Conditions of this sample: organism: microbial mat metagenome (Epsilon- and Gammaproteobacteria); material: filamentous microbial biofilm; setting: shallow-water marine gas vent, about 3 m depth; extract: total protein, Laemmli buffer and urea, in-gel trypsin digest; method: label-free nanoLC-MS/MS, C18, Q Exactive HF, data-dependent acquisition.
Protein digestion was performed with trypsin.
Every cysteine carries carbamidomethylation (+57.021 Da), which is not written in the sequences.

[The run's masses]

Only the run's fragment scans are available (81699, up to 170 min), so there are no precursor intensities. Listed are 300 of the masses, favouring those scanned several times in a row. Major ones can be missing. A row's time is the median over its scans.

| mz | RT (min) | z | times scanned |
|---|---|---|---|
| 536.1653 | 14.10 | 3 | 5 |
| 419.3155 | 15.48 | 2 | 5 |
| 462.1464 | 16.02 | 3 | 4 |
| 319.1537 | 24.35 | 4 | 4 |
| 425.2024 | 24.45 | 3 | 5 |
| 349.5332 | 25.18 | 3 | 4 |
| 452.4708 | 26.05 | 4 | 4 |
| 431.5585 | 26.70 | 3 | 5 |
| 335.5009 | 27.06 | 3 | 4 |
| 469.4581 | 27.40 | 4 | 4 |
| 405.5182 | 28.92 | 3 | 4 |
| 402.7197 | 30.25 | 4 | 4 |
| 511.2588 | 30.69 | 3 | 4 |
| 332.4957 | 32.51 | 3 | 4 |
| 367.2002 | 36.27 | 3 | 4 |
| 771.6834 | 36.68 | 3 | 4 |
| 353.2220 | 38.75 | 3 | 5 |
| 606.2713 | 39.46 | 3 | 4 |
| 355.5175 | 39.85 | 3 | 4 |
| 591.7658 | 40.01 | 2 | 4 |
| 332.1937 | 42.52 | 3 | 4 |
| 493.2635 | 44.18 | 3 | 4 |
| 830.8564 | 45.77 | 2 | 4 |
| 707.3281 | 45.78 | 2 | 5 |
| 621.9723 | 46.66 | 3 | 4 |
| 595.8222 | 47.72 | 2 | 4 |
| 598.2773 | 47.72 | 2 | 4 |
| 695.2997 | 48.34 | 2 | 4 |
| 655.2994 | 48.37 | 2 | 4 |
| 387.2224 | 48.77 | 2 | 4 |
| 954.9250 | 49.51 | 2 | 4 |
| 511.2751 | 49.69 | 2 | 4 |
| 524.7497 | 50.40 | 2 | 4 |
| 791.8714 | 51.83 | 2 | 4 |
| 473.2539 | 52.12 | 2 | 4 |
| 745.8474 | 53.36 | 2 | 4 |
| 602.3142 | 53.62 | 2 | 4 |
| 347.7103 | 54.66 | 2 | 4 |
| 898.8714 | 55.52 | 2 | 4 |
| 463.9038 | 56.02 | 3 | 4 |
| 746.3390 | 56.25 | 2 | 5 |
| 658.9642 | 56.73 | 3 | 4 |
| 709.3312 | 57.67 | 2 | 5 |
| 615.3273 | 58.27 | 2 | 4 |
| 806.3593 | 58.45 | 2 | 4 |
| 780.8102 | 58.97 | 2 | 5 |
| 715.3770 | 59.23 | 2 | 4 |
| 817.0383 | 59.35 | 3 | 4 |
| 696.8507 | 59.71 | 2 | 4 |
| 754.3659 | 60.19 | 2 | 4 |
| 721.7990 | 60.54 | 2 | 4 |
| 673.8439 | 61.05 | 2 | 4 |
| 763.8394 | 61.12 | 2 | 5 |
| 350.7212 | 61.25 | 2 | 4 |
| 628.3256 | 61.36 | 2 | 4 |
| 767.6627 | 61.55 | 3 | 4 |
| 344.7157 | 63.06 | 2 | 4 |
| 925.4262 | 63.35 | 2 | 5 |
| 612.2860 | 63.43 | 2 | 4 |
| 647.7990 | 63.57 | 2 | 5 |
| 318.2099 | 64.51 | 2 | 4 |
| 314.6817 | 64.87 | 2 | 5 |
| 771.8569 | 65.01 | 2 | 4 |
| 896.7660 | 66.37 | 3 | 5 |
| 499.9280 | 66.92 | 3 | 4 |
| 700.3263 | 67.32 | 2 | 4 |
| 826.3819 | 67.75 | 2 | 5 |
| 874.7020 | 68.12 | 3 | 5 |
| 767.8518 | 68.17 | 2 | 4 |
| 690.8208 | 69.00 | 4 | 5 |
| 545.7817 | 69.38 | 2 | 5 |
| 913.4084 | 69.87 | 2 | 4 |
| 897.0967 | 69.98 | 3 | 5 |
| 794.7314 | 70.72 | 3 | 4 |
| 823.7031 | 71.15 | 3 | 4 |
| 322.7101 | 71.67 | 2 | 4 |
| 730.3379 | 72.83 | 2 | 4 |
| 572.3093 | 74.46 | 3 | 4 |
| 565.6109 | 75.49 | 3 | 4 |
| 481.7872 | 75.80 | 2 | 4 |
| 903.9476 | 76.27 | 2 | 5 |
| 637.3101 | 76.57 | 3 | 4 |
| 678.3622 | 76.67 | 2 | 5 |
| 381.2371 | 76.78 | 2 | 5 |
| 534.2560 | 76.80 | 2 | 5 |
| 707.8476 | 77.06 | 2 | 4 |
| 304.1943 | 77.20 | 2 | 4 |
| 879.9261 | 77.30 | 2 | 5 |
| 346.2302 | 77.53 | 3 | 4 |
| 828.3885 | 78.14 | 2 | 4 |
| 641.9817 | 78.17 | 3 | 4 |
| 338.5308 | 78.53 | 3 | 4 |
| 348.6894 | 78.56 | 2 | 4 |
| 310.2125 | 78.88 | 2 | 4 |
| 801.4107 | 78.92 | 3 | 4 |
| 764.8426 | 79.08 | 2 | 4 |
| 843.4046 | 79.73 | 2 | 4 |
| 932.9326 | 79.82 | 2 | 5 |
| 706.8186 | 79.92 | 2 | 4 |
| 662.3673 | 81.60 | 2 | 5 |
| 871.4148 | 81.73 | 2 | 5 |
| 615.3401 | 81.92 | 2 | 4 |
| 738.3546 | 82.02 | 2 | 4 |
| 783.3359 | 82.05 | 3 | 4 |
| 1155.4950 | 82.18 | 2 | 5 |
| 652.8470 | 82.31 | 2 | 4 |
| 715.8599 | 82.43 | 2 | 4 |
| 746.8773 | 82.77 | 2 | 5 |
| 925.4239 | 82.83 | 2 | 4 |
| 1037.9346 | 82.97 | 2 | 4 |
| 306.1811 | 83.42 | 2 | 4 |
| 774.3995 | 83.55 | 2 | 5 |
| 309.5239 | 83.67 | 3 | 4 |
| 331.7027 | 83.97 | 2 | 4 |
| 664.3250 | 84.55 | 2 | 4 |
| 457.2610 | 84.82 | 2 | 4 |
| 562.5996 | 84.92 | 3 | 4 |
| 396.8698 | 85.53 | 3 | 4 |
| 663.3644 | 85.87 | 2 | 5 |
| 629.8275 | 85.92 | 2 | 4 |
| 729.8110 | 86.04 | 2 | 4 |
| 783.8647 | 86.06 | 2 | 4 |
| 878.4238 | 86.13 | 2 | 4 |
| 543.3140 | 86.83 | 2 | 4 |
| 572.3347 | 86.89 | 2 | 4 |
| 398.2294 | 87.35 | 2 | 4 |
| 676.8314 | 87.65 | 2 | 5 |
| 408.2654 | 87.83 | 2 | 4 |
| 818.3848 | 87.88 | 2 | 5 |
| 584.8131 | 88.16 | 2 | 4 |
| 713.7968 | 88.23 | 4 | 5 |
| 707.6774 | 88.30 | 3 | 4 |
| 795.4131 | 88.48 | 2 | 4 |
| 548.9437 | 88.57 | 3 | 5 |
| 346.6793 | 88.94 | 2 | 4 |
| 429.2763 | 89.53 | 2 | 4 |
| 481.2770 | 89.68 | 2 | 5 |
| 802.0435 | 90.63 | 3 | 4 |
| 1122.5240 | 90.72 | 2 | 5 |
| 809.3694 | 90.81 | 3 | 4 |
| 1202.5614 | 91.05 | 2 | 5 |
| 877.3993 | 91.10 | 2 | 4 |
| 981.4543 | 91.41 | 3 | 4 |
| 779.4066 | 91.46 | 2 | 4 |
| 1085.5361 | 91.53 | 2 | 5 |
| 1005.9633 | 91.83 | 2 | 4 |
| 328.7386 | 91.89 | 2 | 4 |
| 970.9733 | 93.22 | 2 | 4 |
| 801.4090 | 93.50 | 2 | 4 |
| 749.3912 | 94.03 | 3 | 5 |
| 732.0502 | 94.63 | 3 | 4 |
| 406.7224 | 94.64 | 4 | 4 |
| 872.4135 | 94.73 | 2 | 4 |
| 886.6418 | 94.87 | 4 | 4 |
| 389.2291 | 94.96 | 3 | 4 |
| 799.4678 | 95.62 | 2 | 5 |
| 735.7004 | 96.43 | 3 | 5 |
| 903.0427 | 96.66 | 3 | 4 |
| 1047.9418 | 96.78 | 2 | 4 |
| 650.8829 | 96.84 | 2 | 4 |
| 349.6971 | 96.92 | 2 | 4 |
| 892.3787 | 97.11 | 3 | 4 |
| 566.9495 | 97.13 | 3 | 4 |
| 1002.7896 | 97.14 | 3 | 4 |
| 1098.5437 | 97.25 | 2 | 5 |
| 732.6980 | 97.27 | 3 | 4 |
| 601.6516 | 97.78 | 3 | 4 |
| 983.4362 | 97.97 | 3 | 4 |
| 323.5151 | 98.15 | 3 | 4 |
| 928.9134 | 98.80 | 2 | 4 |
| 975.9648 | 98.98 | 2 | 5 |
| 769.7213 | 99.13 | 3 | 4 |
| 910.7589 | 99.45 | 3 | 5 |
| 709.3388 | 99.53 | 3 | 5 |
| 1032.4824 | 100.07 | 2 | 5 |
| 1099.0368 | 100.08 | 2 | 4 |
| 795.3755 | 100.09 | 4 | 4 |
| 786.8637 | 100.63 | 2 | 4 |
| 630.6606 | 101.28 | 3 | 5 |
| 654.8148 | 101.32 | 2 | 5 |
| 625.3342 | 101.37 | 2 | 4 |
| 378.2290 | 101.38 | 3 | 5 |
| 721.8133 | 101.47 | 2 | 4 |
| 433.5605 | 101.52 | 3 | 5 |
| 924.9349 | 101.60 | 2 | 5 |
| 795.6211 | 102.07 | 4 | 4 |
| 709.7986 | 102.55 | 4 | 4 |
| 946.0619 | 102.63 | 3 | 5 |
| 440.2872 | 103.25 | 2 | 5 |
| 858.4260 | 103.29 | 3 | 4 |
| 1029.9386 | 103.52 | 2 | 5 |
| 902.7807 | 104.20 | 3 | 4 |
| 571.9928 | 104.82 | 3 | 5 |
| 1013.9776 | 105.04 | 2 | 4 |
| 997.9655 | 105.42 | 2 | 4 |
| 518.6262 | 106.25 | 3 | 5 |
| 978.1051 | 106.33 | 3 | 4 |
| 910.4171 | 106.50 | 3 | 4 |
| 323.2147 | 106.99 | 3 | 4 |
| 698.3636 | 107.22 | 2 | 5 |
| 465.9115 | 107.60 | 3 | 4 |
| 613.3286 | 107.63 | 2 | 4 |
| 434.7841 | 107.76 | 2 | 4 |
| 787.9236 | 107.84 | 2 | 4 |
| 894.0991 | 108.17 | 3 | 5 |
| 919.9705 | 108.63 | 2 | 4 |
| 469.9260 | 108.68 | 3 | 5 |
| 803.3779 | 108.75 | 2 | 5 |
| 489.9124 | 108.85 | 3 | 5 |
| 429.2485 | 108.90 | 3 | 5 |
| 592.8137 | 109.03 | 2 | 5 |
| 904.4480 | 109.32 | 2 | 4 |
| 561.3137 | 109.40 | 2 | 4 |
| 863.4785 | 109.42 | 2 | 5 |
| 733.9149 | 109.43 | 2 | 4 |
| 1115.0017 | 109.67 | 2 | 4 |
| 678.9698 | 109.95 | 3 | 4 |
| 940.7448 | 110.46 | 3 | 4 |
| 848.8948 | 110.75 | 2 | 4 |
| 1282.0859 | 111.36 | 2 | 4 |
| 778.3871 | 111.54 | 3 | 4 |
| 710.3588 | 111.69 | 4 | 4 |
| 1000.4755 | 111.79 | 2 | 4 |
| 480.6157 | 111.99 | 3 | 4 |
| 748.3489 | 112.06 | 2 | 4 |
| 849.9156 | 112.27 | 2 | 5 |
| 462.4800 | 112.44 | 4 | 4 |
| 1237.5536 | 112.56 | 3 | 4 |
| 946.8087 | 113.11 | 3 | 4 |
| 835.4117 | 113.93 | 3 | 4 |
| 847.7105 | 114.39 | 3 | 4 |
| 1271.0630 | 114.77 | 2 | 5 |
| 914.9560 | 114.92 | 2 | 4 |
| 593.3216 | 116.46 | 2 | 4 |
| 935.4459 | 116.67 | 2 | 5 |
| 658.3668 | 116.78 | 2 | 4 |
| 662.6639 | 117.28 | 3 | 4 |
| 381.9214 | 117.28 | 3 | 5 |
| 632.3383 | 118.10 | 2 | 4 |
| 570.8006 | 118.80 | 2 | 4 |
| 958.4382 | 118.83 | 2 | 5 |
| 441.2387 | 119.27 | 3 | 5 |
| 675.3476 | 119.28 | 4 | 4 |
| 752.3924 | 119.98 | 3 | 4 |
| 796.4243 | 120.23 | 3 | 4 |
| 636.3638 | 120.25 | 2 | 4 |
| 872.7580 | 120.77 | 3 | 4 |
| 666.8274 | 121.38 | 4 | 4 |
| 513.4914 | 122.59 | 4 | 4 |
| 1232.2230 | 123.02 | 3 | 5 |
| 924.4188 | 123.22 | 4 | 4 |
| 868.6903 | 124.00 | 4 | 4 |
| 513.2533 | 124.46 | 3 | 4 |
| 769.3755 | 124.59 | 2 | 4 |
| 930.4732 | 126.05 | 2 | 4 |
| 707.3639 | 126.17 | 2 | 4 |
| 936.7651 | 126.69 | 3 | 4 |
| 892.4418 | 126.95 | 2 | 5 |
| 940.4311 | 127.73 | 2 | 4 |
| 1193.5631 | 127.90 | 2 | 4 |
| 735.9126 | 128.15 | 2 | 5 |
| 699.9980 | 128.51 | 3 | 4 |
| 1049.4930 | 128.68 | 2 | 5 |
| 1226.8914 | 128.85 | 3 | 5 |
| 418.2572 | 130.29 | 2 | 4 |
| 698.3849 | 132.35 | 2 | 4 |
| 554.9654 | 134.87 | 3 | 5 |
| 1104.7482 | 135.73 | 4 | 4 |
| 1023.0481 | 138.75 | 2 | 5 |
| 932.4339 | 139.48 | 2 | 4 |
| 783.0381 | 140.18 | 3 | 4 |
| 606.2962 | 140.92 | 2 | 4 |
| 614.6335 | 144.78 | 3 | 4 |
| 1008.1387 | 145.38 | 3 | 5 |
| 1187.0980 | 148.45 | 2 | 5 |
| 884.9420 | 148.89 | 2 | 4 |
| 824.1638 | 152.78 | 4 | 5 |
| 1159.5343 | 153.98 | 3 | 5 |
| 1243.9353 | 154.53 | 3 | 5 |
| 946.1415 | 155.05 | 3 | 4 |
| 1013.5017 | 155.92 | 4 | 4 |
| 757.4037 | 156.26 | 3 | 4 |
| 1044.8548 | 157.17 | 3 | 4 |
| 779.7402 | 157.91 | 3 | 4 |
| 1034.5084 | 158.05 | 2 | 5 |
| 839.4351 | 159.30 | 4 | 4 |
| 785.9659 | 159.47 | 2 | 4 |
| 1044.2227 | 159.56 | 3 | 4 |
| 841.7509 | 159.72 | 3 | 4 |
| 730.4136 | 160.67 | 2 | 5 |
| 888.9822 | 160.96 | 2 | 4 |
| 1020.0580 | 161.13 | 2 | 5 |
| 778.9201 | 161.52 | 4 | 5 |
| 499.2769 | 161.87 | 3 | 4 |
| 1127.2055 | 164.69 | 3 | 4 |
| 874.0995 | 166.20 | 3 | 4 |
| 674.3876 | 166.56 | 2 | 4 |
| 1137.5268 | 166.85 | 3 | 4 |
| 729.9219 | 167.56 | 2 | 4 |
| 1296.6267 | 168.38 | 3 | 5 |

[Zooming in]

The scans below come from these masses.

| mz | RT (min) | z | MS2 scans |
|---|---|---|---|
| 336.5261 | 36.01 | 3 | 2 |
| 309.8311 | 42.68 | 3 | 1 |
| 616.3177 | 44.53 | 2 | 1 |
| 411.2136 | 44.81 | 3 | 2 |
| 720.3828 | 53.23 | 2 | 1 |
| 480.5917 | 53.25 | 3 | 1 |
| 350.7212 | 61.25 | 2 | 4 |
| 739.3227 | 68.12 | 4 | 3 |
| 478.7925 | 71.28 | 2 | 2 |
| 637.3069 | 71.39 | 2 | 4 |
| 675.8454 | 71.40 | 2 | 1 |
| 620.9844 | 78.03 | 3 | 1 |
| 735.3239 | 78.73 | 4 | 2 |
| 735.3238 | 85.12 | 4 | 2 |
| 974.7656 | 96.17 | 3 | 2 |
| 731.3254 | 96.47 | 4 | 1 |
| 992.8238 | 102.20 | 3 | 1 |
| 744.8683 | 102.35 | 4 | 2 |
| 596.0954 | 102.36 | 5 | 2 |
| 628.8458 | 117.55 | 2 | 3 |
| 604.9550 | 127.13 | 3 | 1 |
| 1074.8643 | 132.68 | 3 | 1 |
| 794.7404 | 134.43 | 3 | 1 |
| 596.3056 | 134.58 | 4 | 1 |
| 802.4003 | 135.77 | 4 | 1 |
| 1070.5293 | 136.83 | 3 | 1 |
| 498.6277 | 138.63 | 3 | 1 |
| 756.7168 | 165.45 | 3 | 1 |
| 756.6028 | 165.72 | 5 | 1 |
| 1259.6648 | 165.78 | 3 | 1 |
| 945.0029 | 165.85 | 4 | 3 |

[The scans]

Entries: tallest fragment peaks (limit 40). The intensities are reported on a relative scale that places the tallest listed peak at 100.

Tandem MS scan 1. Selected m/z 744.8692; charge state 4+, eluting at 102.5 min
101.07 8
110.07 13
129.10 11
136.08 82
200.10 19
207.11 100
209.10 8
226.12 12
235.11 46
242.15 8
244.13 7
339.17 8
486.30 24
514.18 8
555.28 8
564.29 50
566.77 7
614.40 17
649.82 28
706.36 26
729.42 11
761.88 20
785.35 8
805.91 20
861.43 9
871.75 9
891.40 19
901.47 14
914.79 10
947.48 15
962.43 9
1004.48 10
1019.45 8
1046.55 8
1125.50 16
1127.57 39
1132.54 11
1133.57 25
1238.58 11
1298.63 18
Assignment: no reliable match

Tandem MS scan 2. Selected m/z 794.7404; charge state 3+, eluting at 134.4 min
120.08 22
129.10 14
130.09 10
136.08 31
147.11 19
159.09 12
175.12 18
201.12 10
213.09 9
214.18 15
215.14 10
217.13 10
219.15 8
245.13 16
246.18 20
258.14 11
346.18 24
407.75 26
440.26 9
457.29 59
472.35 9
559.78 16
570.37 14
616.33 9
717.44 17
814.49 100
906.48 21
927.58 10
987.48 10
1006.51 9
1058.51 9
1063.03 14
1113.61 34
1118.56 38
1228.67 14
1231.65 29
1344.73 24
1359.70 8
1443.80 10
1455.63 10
Assignment: SGINSLQWHMGEDIPFIPGKR
P(correct): 0.90
Also possible: none in contention
Fragment ions:
175.12	y1 +R
457.29	y4 +PGK
570.37	y5 +I
717.44	y6 +F
814.49	y7 +P
407.75	y7++
927.58	y8 +I
1228.67	y11 +GED
1359.70	y12 +M
1063.03	y18++
258.14	b3 +SGI
1455.63	b13
440.26	y4-NH3
201.12	SL internal
217.13	PF-CO internal
245.13	PF internal
120.08	F immonium
159.09	W immonium

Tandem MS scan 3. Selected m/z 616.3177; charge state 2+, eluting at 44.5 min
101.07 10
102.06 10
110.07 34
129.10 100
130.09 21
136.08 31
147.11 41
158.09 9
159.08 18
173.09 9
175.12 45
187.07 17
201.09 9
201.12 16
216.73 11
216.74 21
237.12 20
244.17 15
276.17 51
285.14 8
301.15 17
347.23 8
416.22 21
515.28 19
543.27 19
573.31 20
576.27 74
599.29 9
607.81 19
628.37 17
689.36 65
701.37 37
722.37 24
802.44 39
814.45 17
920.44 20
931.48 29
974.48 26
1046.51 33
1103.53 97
Assignment: KGDEILGNETR
P(correct): 0.99
Also possible: none in contention
Fragment ions:
175.12	y1 +R
276.17	y2 +T
576.27	y5 +GNE
689.36	y6 +L
802.44	y7 +I
931.48	y8 +E
1046.51	y9 +D
1103.53	y10 +G
301.15	b3 +KGD
543.27	b5 +EI
158.09	y1-NH3
515.28	a5
607.81	prec-NH3++
102.06	E immonium

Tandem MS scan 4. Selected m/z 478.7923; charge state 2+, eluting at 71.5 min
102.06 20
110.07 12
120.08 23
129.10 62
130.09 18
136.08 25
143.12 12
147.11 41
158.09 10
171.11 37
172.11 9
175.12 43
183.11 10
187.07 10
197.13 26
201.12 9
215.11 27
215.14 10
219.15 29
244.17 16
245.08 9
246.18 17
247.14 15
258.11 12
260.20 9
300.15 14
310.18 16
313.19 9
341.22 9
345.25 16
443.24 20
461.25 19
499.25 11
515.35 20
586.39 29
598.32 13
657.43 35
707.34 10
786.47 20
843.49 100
Assignment: IGEAAGLVVK
P(correct): 0.99
Also possible: none in contention
Fragment ions:
147.11	y1 +K
246.18	y2 +V
345.25	y3 +V
515.35	y5 +GL
586.39	y6 +A
657.43	y7 +A
786.47	y8 +E
843.49	y9 +G
171.11	b2 +IG
300.15	b3 +E
499.25	b6 +AAG
129.10	y1-H2O
130.09	y1-NH3
143.12	a2
187.07	GE internal
258.11	GEA internal
313.19	AAGL internal
341.22	AGLV internal
102.06	E immonium

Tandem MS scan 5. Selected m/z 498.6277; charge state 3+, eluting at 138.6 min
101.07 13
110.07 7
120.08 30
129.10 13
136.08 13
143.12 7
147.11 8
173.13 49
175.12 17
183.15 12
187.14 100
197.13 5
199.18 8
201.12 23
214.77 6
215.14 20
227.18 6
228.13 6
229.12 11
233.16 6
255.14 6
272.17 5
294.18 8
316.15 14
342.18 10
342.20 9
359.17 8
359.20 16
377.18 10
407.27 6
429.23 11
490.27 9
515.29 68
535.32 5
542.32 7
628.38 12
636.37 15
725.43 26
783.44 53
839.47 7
Assignment: TVDIILNPLGVPSR
P(correct): 0.98
Also possible: none in contention
Fragment ions:
175.12	y1 +R
359.20	y3 +PS
515.29	y5 +GV
628.38	y6 +L
725.43	y7 +P
839.47	y8 +N
201.12	b2 +TV
316.15	b3 +D
429.23	b4 +I
542.32	b5 +I
342.18	y3-NH3
173.13	a2
342.20	DII internal

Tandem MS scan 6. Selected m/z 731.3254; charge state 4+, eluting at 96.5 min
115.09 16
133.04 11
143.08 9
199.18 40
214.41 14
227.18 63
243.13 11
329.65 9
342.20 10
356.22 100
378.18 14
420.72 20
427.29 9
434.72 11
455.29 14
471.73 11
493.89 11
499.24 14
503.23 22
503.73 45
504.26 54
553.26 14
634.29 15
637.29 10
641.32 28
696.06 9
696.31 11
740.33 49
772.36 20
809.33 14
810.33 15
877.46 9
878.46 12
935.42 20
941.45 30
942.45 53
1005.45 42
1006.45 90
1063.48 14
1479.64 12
Assignment: AAPQM(ox)REPIESGCPDGFQYMHPTMR
P(correct): 0.90
Also possible: none in contention
Fragment ions:
504.26	y4
641.32	y5 +H
772.36	y6 +M
935.42	y7 +Y
1063.48	y8 +Q
634.29	y10++ +GF
1479.64	y12 +PD
740.33	y12++
493.89	y12+++
143.08	b2 +AA
115.09	a2
133.04	C(cam) immonium

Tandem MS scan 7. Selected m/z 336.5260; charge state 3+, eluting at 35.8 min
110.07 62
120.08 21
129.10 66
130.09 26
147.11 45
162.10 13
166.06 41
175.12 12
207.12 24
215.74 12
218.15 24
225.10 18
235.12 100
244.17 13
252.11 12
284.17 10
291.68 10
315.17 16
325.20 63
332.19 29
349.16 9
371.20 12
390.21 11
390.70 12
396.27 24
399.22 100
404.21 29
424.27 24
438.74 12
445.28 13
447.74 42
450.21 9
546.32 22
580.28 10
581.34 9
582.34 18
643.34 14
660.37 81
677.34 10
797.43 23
Assignment: IPHNTLNAK
P(correct): 0.99
Also possible: none in contention
Fragment ions:
147.11	y1 +K
218.15	y2 +A
332.19	y3 +N
445.28	y4 +L
546.32	y5 +T
660.37	y6 +N
797.43	y7 +H
399.22	y7++
447.74	y8++ +P
129.10	y1-H2O
130.09	y1-NH3
315.17	y3-NH3
643.34	y6-NH3
390.21	y7-H2O++
390.70	y7-NH3++
438.74	y8-H2O++
207.12	PH-CO internal
235.12	PH internal
252.11	HN internal
349.16	PHN internal
450.21	PHNT internal
677.34	PHNTLN internal
110.07	H immonium

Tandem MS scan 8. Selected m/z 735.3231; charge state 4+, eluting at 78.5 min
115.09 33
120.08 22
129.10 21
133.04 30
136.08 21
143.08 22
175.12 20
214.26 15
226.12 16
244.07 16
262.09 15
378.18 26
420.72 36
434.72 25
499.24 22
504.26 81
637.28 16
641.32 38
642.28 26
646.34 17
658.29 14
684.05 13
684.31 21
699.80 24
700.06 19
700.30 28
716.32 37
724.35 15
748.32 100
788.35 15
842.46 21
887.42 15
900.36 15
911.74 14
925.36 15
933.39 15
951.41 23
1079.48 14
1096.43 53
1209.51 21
Compared with scan 6, this peptide measures about 15.99 Da heavier. Recurring here: scan 6's b2, y4 and y5. Shifted by that mass, divided by the ion's charge: that scan's y6 to 788.35, y7 to 951.41, y8 to 1079.48, y10++ to 642.28, y12++ to 748.32.
Assignment: AAPQM(ox)REPIESGCPDGFQYM(ox)HPTMR
P(correct): 0.90
Also possible: none in contention
Fragment ions:
175.12	y1 +R
504.26	y4 +PTM
641.32	y5 +H
788.35	y6 +M(ox)
951.41	y7 +Y
1079.48	y8 +Q
642.28	y10++ +GF
699.80	y11++ +D
748.32	y12++ +P
900.36	y15++ +SGC
143.08	b2 +AA
724.35	y6-CH4SO
887.42	y7-CH4SO
933.39	y7-H2O
1209.51	y9-NH3
716.32	y12-CH4SO++
115.09	a2
226.12	PQ internal
658.29	PQM(ox)RE internal
120.08	F immonium
133.04	C(cam) immonium
136.08	Y immonium
700.30	y11++ isotope

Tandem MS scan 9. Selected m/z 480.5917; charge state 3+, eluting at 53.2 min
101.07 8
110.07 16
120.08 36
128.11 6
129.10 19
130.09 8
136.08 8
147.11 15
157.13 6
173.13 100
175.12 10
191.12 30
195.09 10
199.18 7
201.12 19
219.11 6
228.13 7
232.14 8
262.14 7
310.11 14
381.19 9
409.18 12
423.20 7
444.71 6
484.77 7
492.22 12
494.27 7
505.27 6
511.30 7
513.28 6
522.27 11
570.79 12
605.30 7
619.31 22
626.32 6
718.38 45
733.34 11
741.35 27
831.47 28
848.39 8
Assignment: TVVDGHIVNTTAGR
P(correct): 0.99
Also possible: none in contention
Fragment ions:
175.12	y1 +R
232.14	y2 +G
505.27	y5 +TTA
619.31	y6 +N
718.38	y7 +V
831.47	y8 +I
484.77	y9++ +H
513.28	y10++ +G
570.79	y11++ +D
201.12	b2 +TV
173.13	a2
195.09	GH internal
310.11	DGH internal
409.18	VDGH internal
423.20	DGHI internal
110.07	H immonium

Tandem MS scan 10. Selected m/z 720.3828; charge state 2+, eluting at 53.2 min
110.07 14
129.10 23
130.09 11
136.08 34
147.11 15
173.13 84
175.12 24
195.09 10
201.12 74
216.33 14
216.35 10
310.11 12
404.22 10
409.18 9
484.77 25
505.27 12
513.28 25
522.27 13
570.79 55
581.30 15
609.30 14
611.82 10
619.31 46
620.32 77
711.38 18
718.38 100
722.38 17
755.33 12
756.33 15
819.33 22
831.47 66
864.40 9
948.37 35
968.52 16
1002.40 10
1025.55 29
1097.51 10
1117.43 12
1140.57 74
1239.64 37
The same neutral mass as scan 9, at another charge and at about the same time. Shared peaks include that scan's y1, y5, y6, y7, y8, y9++, y10++ and y11++.
Assignment: TVVDGHIVNTTAGR
P(correct): 0.99
Also possible: none in contention
Fragment ions:
175.12	y1 +R
404.22	y4 +TAG
505.27	y5 +T
619.31	y6 +N
718.38	y7 +V
831.47	y8 +I
968.52	y9 +H
484.77	y9++
1025.55	y10 +G
513.28	y10++
1140.57	y11 +D
570.79	y11++
1239.64	y12 +V
620.32	y12++
201.12	b2 +TV
609.30	b6
722.38	b7 +I
611.82	y12-NH3++
173.13	a2
581.30	a6
711.38	prec-H2O++
195.09	GH internal
310.11	DGH internal
409.18	VDGH internal
110.07	H immonium

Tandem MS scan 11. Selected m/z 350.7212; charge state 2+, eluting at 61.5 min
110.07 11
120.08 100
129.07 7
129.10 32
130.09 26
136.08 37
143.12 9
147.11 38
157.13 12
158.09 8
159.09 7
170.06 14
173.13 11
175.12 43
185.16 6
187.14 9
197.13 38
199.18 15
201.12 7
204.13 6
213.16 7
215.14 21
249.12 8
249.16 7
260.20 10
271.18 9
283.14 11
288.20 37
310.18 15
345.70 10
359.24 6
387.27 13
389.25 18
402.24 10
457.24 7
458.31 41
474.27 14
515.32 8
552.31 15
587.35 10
Assignment: unidentified

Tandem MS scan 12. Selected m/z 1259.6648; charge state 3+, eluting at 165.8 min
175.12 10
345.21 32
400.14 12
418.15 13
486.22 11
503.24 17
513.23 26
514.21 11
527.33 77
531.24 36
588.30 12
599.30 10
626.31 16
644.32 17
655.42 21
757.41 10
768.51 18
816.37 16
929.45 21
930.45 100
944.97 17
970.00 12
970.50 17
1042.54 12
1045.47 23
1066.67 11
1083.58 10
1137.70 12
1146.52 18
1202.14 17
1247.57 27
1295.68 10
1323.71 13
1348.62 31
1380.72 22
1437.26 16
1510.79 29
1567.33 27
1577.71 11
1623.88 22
Assignment: ESSNIILFIDEIHTIIGAGGSEGGNDAANILKPALAR
P(correct): 0.90
Also possible: none in contention
Fragment ions:
175.12	y1 +R
527.33	y5
655.42	y6 +K
768.51	y7 +L
1066.67	y10 +ANI
1137.70	y11 +A
970.00	y21++
1202.14	y25++
1380.72	y28++ +DEI
1437.26	y29++ +I
1510.79	y30++ +F
1567.33	y31++ +L
1623.88	y32++ +I
418.15	b4
531.24	b5 +I
644.32	b6 +I
757.41	b7 +L
400.14	b4-H2O
513.23	b5-H2O
514.21	b5-NH3
626.31	b6-H2O
503.24	a5
970.50	y21++ isotope

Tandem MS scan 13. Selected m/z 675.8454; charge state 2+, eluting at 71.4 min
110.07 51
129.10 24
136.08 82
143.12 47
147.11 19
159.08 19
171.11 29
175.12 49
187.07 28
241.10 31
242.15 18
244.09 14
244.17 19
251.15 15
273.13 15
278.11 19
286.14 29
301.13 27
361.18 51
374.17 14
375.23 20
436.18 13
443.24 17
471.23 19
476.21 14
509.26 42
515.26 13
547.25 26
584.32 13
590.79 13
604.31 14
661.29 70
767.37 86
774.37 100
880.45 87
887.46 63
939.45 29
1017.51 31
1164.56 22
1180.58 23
Assignment: GIYHLYNDTVR
P(correct): 0.99
Also possible: none in contention
Fragment ions:
175.12	y1 +R
375.23	y3 +TV
604.31	y5 +ND
767.37	y6 +Y
880.45	y7 +L
1017.51	y8 +H
509.26	y8++
1180.58	y9 +Y
590.79	y9++
171.11	b2 +GI
471.23	b4 +YH
584.32	b5 +L
143.12	a2
443.24	a4
251.15	HL internal
273.13	YH-CO internal
278.11	YN internal
301.13	YH internal
110.07	H immonium
136.08	Y immonium
Further peaks fit a co-eluting peptide: GEGGYLINGEGER (2+, m/z 675.82): b2 187.07, b3 244.09, y3 361.18, y5 547.25, y6 661.29, y7 774.37, y8 887.46, y11 1164.56

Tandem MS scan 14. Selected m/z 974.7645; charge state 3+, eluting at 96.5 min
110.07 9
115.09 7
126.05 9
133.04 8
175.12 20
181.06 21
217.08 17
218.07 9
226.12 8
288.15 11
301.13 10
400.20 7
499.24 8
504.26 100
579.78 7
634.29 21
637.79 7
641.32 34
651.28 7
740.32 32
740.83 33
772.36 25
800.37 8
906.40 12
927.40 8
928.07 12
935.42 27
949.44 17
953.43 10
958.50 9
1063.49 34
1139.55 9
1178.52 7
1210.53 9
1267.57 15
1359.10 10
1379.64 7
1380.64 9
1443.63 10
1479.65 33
The same neutral mass as scan 6, at another charge and at about the same time. Shared peaks include scan 6's y4, y5, y6, y7, y8, y10++, y12 and y12++.
Assignment: AAPQM(ox)REPIESGCPDGFQYMHPTMR
P(correct): 0.90
Also possible: none in contention
Fragment ions:
175.12	y1 +R
504.26	y4 +PTM
641.32	y5 +H
772.36	y6 +M
935.42	y7 +Y
1063.49	y8 +Q
1267.57	y10 +GF
634.29	y10++
1479.65	y12 +PD
740.32	y12++
927.40	y23+++
800.37	b7
1139.55	b10 +PIE
1443.63	b13 +SGC
1379.64	b13-CH4SO
115.09	a2
953.43	prec-CH4SO+++
217.08	ES internal
226.12	PQ internal
110.07	H immonium
133.04	C(cam) immonium
740.83	y12++ isotope
1380.64	b13-CH4SO isotope

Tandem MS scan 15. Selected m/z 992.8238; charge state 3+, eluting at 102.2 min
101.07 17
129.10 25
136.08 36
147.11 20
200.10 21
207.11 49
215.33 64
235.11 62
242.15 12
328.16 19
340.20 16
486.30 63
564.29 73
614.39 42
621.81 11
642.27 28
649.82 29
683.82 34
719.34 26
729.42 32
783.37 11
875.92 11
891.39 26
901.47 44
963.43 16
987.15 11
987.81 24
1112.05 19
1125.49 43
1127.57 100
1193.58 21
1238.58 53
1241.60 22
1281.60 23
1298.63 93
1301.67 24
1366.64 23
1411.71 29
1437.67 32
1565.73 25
Assignment: unassigned

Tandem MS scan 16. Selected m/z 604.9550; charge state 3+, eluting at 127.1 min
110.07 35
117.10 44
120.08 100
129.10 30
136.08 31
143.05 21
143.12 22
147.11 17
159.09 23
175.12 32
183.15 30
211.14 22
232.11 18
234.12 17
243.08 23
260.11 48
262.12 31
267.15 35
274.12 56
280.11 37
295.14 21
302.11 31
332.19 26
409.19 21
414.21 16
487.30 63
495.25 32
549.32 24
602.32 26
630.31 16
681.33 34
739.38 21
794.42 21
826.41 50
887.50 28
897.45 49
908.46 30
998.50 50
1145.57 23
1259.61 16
Assignment: VCFFNFTASHDGVGVR
P(correct): 0.99
Also possible: none in contention
Fragment ions:
175.12	y1 +R
487.30	y5
602.32	y6 +D
739.38	y7 +H
826.41	y8 +S
897.45	y9 +A
998.50	y10 +T
1145.57	y11 +F
1259.61	y12 +N
630.31	y12++
260.11	b2 +VC
232.11	a2
234.12	FN-CO internal
262.12	FN internal
267.15	FF-CO internal
295.14	FF internal
409.19	FFN internal
110.07	H immonium
120.08	F immonium

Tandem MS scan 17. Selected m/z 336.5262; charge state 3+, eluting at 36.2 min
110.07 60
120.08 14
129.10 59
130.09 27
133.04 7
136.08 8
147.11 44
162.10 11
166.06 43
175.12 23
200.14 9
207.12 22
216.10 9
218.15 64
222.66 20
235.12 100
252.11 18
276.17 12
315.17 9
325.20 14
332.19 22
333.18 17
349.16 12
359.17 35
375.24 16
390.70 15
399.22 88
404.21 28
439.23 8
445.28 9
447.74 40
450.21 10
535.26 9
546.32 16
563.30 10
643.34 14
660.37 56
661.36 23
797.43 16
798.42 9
Same precursor as scan 7 and at about the same time. Recurring here: scan 7's y2, y3, y4, y5, y6, y7, y7++ and y8++.
Assignment: IPHNTLNAK
P(correct): 0.99
Also possible: none in contention
Fragment ions:
147.11	y1 +K
218.15	y2 +A
332.19	y3 +N
445.28	y4 +L
546.32	y5 +T
660.37	y6 +N
797.43	y7 +H
399.22	y7++
447.74	y8++ +P
563.30	b5
129.10	y1-H2O
130.09	y1-NH3
200.14	y2-H2O
315.17	y3-NH3
643.34	y6-NH3
390.70	y7-NH3++
439.23	y8-NH3++
207.12	PH-CO internal
216.10	NT internal
235.12	PH internal
252.11	HN internal
349.16	PHN internal
450.21	PHNT internal
110.07	H immonium

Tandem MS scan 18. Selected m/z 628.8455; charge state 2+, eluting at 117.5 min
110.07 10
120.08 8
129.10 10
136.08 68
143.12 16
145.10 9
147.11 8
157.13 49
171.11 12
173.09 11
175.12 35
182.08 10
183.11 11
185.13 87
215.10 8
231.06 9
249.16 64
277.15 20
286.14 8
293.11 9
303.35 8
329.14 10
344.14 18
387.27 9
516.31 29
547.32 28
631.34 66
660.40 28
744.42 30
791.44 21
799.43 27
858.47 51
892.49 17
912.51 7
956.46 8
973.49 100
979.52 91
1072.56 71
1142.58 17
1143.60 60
Assignment: IAVDNIDEVIR
P(correct): 0.99
Also possible: none in contention
Fragment ions:
175.12	y1 +R
387.27	y3 +VI
516.31	y4 +E
631.34	y5 +D
744.42	y6 +I
858.47	y7 +N
973.49	y8 +D
1072.56	y9 +V
1143.60	y10 +A
185.13	b2 +IA
956.46	y8-NH3
157.13	a2
143.12	AV-CO internal
171.11	AV internal
215.10	VD internal
286.14	AVD internal
329.14	VDN internal
344.14	DEV internal

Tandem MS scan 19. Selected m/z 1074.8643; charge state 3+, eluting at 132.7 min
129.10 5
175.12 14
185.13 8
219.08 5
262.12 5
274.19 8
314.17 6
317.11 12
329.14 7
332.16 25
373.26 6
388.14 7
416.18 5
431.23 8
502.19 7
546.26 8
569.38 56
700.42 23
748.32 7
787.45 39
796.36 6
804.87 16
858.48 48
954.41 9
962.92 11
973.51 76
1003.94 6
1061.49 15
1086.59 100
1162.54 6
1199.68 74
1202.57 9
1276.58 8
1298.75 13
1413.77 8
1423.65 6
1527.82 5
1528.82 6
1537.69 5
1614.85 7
Assignment: LAM(ox)VDSDK(me)GQSNFNASNDVIIDASMPVVVR
P(correct): 0.30
Also possible: LAM(ox)VDSD(me)KGQSNFNASNDVIIDASMPVVVR, probability 0.25
The doubt is over which residue is modified.
Fragment ions for the first candidate:
175.12	y1 +R
274.19	y2 +V
373.26	y3 +V
569.38	y5 +PV
700.42	y6 +M
787.45	y7 +S
858.48	y8 +A
973.51	y9 +D
1086.59	y10 +I
1199.68	y11 +I
1298.75	y12 +V
1413.77	y13 +D
1527.82	y14 +N
1614.85	y15 +S
185.13	b2 +LA
332.16	b3 +M(ox)
431.23	b4 +V
546.26	b5 +D
748.32	b7 +SD
1162.54	b11
1276.58	b12 +N
1423.65	b13 +F
1537.69	b14 +N
804.87	b15++ +A
962.92	b18++ +SND
796.36	b15-NH3++
954.41	b18-NH3++
1003.94	b19-NH3++
219.08	AM(ox) internal
262.12	NF internal
317.11	SND internal
329.14	NDV internal
388.14	ASND internal
416.18	SNDV internal
1528.82	y14 isotope

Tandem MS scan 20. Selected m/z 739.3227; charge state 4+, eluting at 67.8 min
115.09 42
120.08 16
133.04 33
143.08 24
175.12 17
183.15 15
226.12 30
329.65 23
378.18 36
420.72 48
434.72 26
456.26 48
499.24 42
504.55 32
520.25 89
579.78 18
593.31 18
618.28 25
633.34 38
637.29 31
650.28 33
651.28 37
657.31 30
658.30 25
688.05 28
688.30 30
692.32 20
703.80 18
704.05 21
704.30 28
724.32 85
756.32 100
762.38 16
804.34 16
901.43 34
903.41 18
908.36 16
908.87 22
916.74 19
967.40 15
Assignment: AAPQM(ox)REPIESGCPDGFQYM(diox)HPTMR
P(correct): 0.20
Also possible: AAPQM(ox)REPIESGCPDGFQYMHPTM(diox)R, probability 0.15
The doubt is over which residue is modified.
Fragment ions for the first candidate:
175.12	y1 +R
804.34	y6
967.40	y7 +Y
650.28	y10++ +GFQ
756.32	y12++ +PD
504.55	y12+++
908.36	y15++ +SGC
703.80	y23++++
143.08	b2 +AA
115.09	a2
658.30	PQM(ox)RE internal
120.08	F immonium
133.04	C(cam) immonium
704.05	y23++++ isotope
704.30	y23++++ 2nd isotope
908.87	y15++ isotope

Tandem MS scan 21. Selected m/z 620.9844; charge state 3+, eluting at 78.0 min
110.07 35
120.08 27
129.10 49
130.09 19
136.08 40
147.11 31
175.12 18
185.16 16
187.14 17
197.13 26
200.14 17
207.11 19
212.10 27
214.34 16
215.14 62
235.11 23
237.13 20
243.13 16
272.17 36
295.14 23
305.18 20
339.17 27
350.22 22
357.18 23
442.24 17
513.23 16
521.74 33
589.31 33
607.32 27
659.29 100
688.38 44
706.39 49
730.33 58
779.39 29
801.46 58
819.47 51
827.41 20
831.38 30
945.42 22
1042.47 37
Assignment: ELNIHVLPNTAGCHSAK
P(correct): 0.99
Also possible: none in contention
Fragment ions:
147.11	y1 +K
305.18	y3 +SA
442.24	y4 +H
659.29	y6 +GC
730.33	y7 +A
831.38	y8 +T
945.42	y9 +N
1042.47	y10 +P
521.74	y10++
243.13	b2 +EL
357.18	b3 +N
607.32	b5 +IH
706.39	b6 +V
819.47	b7 +L
129.10	y1-H2O
130.09	y1-NH3
200.14	y2-H2O
513.23	y10-NH3++
339.17	b3-H2O
589.31	b5-H2O
688.38	b6-H2O
801.46	b7-H2O
215.14	a2
212.10	PN internal
237.13	HV internal
350.22	IHV internal
110.07	H immonium

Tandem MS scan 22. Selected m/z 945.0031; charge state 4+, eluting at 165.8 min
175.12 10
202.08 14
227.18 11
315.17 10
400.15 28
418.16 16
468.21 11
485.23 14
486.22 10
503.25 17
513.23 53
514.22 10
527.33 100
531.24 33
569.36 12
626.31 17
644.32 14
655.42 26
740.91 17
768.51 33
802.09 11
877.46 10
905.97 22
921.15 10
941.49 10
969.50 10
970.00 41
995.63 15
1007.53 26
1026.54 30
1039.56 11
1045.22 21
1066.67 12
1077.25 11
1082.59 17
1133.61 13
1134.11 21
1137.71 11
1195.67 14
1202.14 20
Same neutral mass as scan 12, in a different charge state and at about the same time. The peaks in common include that scan's y1, y5, y6, y7, y10, y11, y21++ and y25++.
Assignment: ESSNIILFIDEIHTIIGAGGSEGGNDAANILKPALAR
P(correct): 0.99
Also possible: none in contention
Fragment ions:
175.12	y1 +R
527.33	y5
655.42	y6 +K
768.51	y7 +L
995.63	y9 +NI
1066.67	y10 +A
1137.71	y11 +A
569.36	y11++
740.91	y15++
877.46	y18++ +GSE
905.97	y19++ +G
941.49	y20++ +A
970.00	y21++ +G
1026.54	y22++ +I
1133.61	y24++ +TI
1202.14	y25++ +H
1007.53	y30+++
1045.22	y31+++ +L
418.16	b4
531.24	b5 +I
644.32	b6 +I
400.15	b4-H2O
513.23	b5-H2O
514.22	b5-NH3
626.31	b6-H2O
503.25	a5
202.08	SN internal
227.18	II internal
315.17	SNI internal
1134.11	y24++ isotope

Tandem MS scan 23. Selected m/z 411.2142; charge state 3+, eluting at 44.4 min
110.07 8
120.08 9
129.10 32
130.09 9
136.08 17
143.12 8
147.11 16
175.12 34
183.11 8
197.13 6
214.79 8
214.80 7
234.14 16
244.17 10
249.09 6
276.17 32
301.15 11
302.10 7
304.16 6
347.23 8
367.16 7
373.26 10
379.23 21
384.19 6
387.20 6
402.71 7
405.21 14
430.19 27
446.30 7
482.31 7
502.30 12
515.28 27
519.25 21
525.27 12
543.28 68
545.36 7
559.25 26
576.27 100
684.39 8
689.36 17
Same neutral mass as scan 3, at another charge and at about the same time. Recurring here: scan 3's b3, b5, y1, y2, y5 and y6.
Assignment: KGDEILGNETR
P(correct): 0.99
Also possible: none in contention
Fragment ions:
175.12	y1 +R
276.17	y2 +T
405.21	y3 +E
519.25	y4 +N
576.27	y5 +G
689.36	y6 +L
301.15	b3 +KGD
430.19	b4 +E
543.28	b5 +I
387.20	y3-H2O
559.25	y5-NH3
525.27	b5-H2O
515.28	a5
302.10	GDE internal

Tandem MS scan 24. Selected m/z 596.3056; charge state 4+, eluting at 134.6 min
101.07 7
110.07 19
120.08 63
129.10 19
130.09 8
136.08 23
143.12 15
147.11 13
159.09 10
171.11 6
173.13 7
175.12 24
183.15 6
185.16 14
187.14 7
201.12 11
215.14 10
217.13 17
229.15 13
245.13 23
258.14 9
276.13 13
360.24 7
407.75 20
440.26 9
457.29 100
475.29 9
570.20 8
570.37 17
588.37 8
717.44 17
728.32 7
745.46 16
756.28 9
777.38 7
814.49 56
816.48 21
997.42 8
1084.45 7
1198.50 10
Same neutral mass as scan 2, at another charge and at about the same time. Shared peaks include that scan's b3, y1, y4, y5, y6, y7 and y7++.
Assignment: SGINSLQWHMGEDIPFIPGKR
P(correct): 0.90
Also possible: none in contention
Fragment ions:
175.12	y1 +R
360.24	y3 +GK
457.29	y4 +P
229.15	y4++
570.37	y5 +I
717.44	y6 +F
814.49	y7 +P
407.75	y7++
258.14	b3 +SGI
728.32	b13++
440.26	y4-NH3
143.12	GI-CO internal
171.11	GI internal
173.13	SL-CO internal
201.12	SL internal
217.13	PF-CO internal
245.13	PF internal
101.07	Q immonium
110.07	H immonium
120.08	F immonium
159.09	W immonium

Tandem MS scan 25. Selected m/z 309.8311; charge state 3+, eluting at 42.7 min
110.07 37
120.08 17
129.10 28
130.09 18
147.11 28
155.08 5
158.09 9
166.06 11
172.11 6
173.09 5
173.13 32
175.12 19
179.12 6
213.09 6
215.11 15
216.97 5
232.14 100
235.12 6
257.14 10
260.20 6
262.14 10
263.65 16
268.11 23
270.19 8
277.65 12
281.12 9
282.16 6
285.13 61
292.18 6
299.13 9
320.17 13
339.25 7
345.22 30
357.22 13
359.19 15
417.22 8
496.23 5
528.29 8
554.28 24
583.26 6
Assignment: FHPGGSLGR
P(correct): 0.99
Also possible: none in contention
Fragment ions:
175.12	y1 +R
232.14	y2 +G
345.22	y3 +L
285.13	b2 +FH
496.23	b5 +PGG
583.26	b6 +S
158.09	y1-NH3
215.11	y2-NH3
528.29	y6-H2O
257.14	a2
155.08	PG internal
235.12	HP internal
299.13	PGGS internal
110.07	H immonium
120.08	F immonium

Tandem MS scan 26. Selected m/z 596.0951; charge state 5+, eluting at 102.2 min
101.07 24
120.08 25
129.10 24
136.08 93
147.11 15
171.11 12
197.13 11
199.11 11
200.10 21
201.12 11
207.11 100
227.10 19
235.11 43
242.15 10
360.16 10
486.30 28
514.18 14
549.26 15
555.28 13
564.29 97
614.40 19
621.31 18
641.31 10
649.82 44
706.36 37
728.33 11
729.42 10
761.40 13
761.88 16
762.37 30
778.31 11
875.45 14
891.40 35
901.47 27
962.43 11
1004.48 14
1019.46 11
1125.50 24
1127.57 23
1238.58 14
Assignment: no reliable match

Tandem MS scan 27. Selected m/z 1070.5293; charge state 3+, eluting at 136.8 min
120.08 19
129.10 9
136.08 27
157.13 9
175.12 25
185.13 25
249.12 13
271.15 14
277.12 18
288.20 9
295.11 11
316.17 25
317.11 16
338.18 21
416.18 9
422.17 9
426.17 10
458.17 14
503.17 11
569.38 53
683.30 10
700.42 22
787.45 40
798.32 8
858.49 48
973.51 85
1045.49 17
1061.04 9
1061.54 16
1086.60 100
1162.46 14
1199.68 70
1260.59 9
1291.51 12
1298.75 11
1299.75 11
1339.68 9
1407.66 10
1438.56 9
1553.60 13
Assignment: LAM(ox)VDSDKGQSNFNASNDVIIDASMPVVVR with an M+1 precursor
P(correct): 0.85
Also possible: none in contention
Fragment ions:
175.12	y1 +R
569.38	y5
700.42	y6 +M
787.45	y7 +S
858.49	y8 +A
973.51	y9 +D
1086.60	y10 +I
1199.68	y11 +I
1298.75	y12 +V
185.13	b2 +LA
157.13	a2
317.11	SND internal
416.18	SNDV internal
120.08	F immonium
1299.75	y12 isotope

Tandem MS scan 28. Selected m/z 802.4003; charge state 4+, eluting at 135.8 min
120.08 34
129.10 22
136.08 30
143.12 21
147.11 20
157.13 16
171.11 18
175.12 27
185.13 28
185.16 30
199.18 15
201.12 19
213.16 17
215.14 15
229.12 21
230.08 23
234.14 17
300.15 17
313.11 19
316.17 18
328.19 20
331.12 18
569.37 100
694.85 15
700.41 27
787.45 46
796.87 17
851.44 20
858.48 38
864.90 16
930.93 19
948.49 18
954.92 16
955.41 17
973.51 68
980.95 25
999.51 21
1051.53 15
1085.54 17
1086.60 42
Assignment: unknown

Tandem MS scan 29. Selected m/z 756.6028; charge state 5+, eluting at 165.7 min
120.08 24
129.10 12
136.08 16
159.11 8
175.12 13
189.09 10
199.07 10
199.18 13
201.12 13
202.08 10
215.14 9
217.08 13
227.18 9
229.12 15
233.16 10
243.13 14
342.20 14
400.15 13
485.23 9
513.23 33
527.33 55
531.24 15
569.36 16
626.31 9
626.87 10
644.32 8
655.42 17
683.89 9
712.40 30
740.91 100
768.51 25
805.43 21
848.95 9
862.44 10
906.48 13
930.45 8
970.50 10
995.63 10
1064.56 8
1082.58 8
Assignment: ESSNIILFIDEIHTIIGAGGSEGGNDAANILKPALAR with an M+2 precursor
P(correct): 0.90
Also possible: none in contention
Fragment ions:
175.12	y1 +R
527.33	y5
655.42	y6 +K
768.51	y7 +L
995.63	y9 +NI
569.36	y11++ +AA
626.87	y12++ +D
683.89	y13++ +N
712.40	y14++ +G
740.91	y15++ +G
805.43	y16++ +E
848.95	y17++ +S
217.08	b2 +ES
531.24	b5 +SNI
644.32	b6 +I
199.07	b2-H2O
400.15	b4-H2O
513.23	b5-H2O
626.31	b6-H2O
189.09	a2
199.18	II-CO internal
201.12	ID-CO internal
202.08	SN internal
215.14	TI internal
227.18	II internal
229.12	ID internal
243.13	EI internal
120.08	F immonium

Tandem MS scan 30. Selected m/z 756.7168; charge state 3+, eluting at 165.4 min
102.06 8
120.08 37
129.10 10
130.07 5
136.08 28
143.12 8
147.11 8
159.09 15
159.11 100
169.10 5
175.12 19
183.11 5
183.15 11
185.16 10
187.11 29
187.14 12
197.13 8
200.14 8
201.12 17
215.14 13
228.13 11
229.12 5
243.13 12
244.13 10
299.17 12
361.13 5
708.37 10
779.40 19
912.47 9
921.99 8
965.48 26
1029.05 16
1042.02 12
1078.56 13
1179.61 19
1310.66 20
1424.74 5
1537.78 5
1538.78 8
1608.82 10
Assignment: SVGSDTLANLMTLWAEEFKR
P(correct): 0.99
Also possible: none in contention
Fragment ions:
175.12	y1 +R
708.37	y5
779.40	y6 +A
965.48	y7 +W
1078.56	y8 +L
1179.61	y9 +T
1310.66	y10 +M
1537.78	y12 +NL
1608.82	y13 +A
187.11	b2 +SV
244.13	b3 +G
169.10	b2-H2O
159.11	a2
187.14	TL-CO internal
197.13	TL-H2O internal
200.14	NL-CO internal
215.14	TL internal
228.13	NL internal
299.17	LAN internal
361.13	GSDT internal
102.06	E immonium
120.08	F immonium
159.09	W immonium
1538.78	y12 isotope

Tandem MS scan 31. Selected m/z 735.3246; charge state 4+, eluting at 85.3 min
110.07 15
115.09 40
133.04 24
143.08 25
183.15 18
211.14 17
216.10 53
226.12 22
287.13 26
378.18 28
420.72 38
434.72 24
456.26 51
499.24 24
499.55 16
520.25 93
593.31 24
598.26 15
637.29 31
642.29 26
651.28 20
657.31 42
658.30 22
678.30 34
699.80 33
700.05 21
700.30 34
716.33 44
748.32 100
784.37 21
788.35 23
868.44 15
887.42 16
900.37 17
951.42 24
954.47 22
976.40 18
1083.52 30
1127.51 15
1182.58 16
The same precursor as scan 8, but 7 min later. A modification may sit on another residue here, which would move the fragments between the two sites. Recurring here: that scan's b2, y6, y7, y10++, y11++, y12++ and y15++.
Assignment: AAPQM(ox)REPIESGCPDGFQYMHPTM(ox)R
P(correct): 0.90
Also possible: none in contention
Fragment ions:
520.25	y4
657.31	y5 +H
788.35	y6 +M
951.42	y7 +Y
642.29	y10++ +GFQ
699.80	y11++ +D
748.32	y12++ +P
900.37	y15++ +SGC
143.08	b2 +AA
456.26	y4-CH4SO
593.31	y5-CH4SO
887.42	y7-CH4SO
716.33	y12-CH4SO++
115.09	a2
110.07	H immonium
133.04	C(cam) immonium
700.30	y11++ isotope

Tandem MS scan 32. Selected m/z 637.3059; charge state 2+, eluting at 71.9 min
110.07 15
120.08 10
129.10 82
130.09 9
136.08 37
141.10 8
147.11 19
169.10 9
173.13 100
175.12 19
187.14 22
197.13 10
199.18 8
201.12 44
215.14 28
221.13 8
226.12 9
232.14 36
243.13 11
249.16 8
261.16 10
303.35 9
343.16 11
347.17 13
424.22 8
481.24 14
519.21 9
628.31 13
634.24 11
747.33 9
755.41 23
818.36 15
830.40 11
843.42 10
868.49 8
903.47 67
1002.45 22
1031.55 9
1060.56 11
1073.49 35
Assignment: AN(deam)VGIALDGDGDR
P(correct): 0.90
Also possible: none in contention
Fragment ions:
175.12	y1 +R
347.17	y3 +GD
519.21	y5 +GD
634.24	y6 +D
747.33	y7 +L
818.36	y8 +A
343.16	b4

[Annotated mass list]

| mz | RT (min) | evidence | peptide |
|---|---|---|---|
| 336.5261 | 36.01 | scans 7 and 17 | IPHNTLNAK |
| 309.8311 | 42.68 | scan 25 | FHPGGSLGR |
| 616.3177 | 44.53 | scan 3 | KGDEILGNETR |
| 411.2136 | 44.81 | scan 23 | KGDEILGNETR |
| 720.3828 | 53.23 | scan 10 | TVVDGHIVNTTAGR |
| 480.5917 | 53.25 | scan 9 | TVVDGHIVNTTAGR |
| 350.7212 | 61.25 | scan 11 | not assigned |
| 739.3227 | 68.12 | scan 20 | AAPQM(ox)REPIESGCPDGFQYM(diox)HPTMR (only a guess) |
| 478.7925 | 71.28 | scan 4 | IGEAAGLVVK |
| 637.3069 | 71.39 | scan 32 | AN(deam)VGIALDGDGDR |
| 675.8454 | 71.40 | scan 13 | GIYHLYNDTVR |
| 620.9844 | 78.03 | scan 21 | ELNIHVLPNTAGCHSAK |
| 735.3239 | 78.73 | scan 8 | AAPQM(ox)REPIESGCPDGFQYM(ox)HPTMR |
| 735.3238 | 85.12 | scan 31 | AAPQM(ox)REPIESGCPDGFQYMHPTM(ox)R |
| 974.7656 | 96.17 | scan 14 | AAPQM(ox)REPIESGCPDGFQYMHPTMR |
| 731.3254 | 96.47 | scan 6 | AAPQM(ox)REPIESGCPDGFQYMHPTMR |
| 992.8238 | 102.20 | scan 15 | not assigned |
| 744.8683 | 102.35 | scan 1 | not assigned |
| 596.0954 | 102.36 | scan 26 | not assigned |
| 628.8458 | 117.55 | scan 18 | IAVDNIDEVIR |
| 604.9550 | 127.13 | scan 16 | VCFFNFTASHDGVGVR |
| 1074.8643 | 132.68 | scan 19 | LAM(ox)VDSDK(me)GQSNFNASNDVIIDASMPVVVR (only a guess) |
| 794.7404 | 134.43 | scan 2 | SGINSLQWHMGEDIPFIPGKR |
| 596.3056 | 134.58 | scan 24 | SGINSLQWHMGEDIPFIPGKR |
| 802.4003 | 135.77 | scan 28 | not assigned |
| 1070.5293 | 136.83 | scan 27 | LAM(ox)VDSDKGQSNFNASNDVIIDASMPVVVR with an M+1 precursor |
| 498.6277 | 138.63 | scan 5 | TVDIILNPLGVPSR |
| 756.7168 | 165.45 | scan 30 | SVGSDTLANLMTLWAEEFKR |
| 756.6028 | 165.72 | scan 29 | ESSNIILFIDEIHTIIGAGGSEGGNDAANILKPALAR with an M+2 precursor |
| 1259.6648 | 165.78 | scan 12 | ESSNIILFIDEIHTIIGAGGSEGGNDAANILKPALAR |
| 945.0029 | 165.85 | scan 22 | ESSNIILFIDEIHTIIGAGGSEGGNDAANILKPALAR |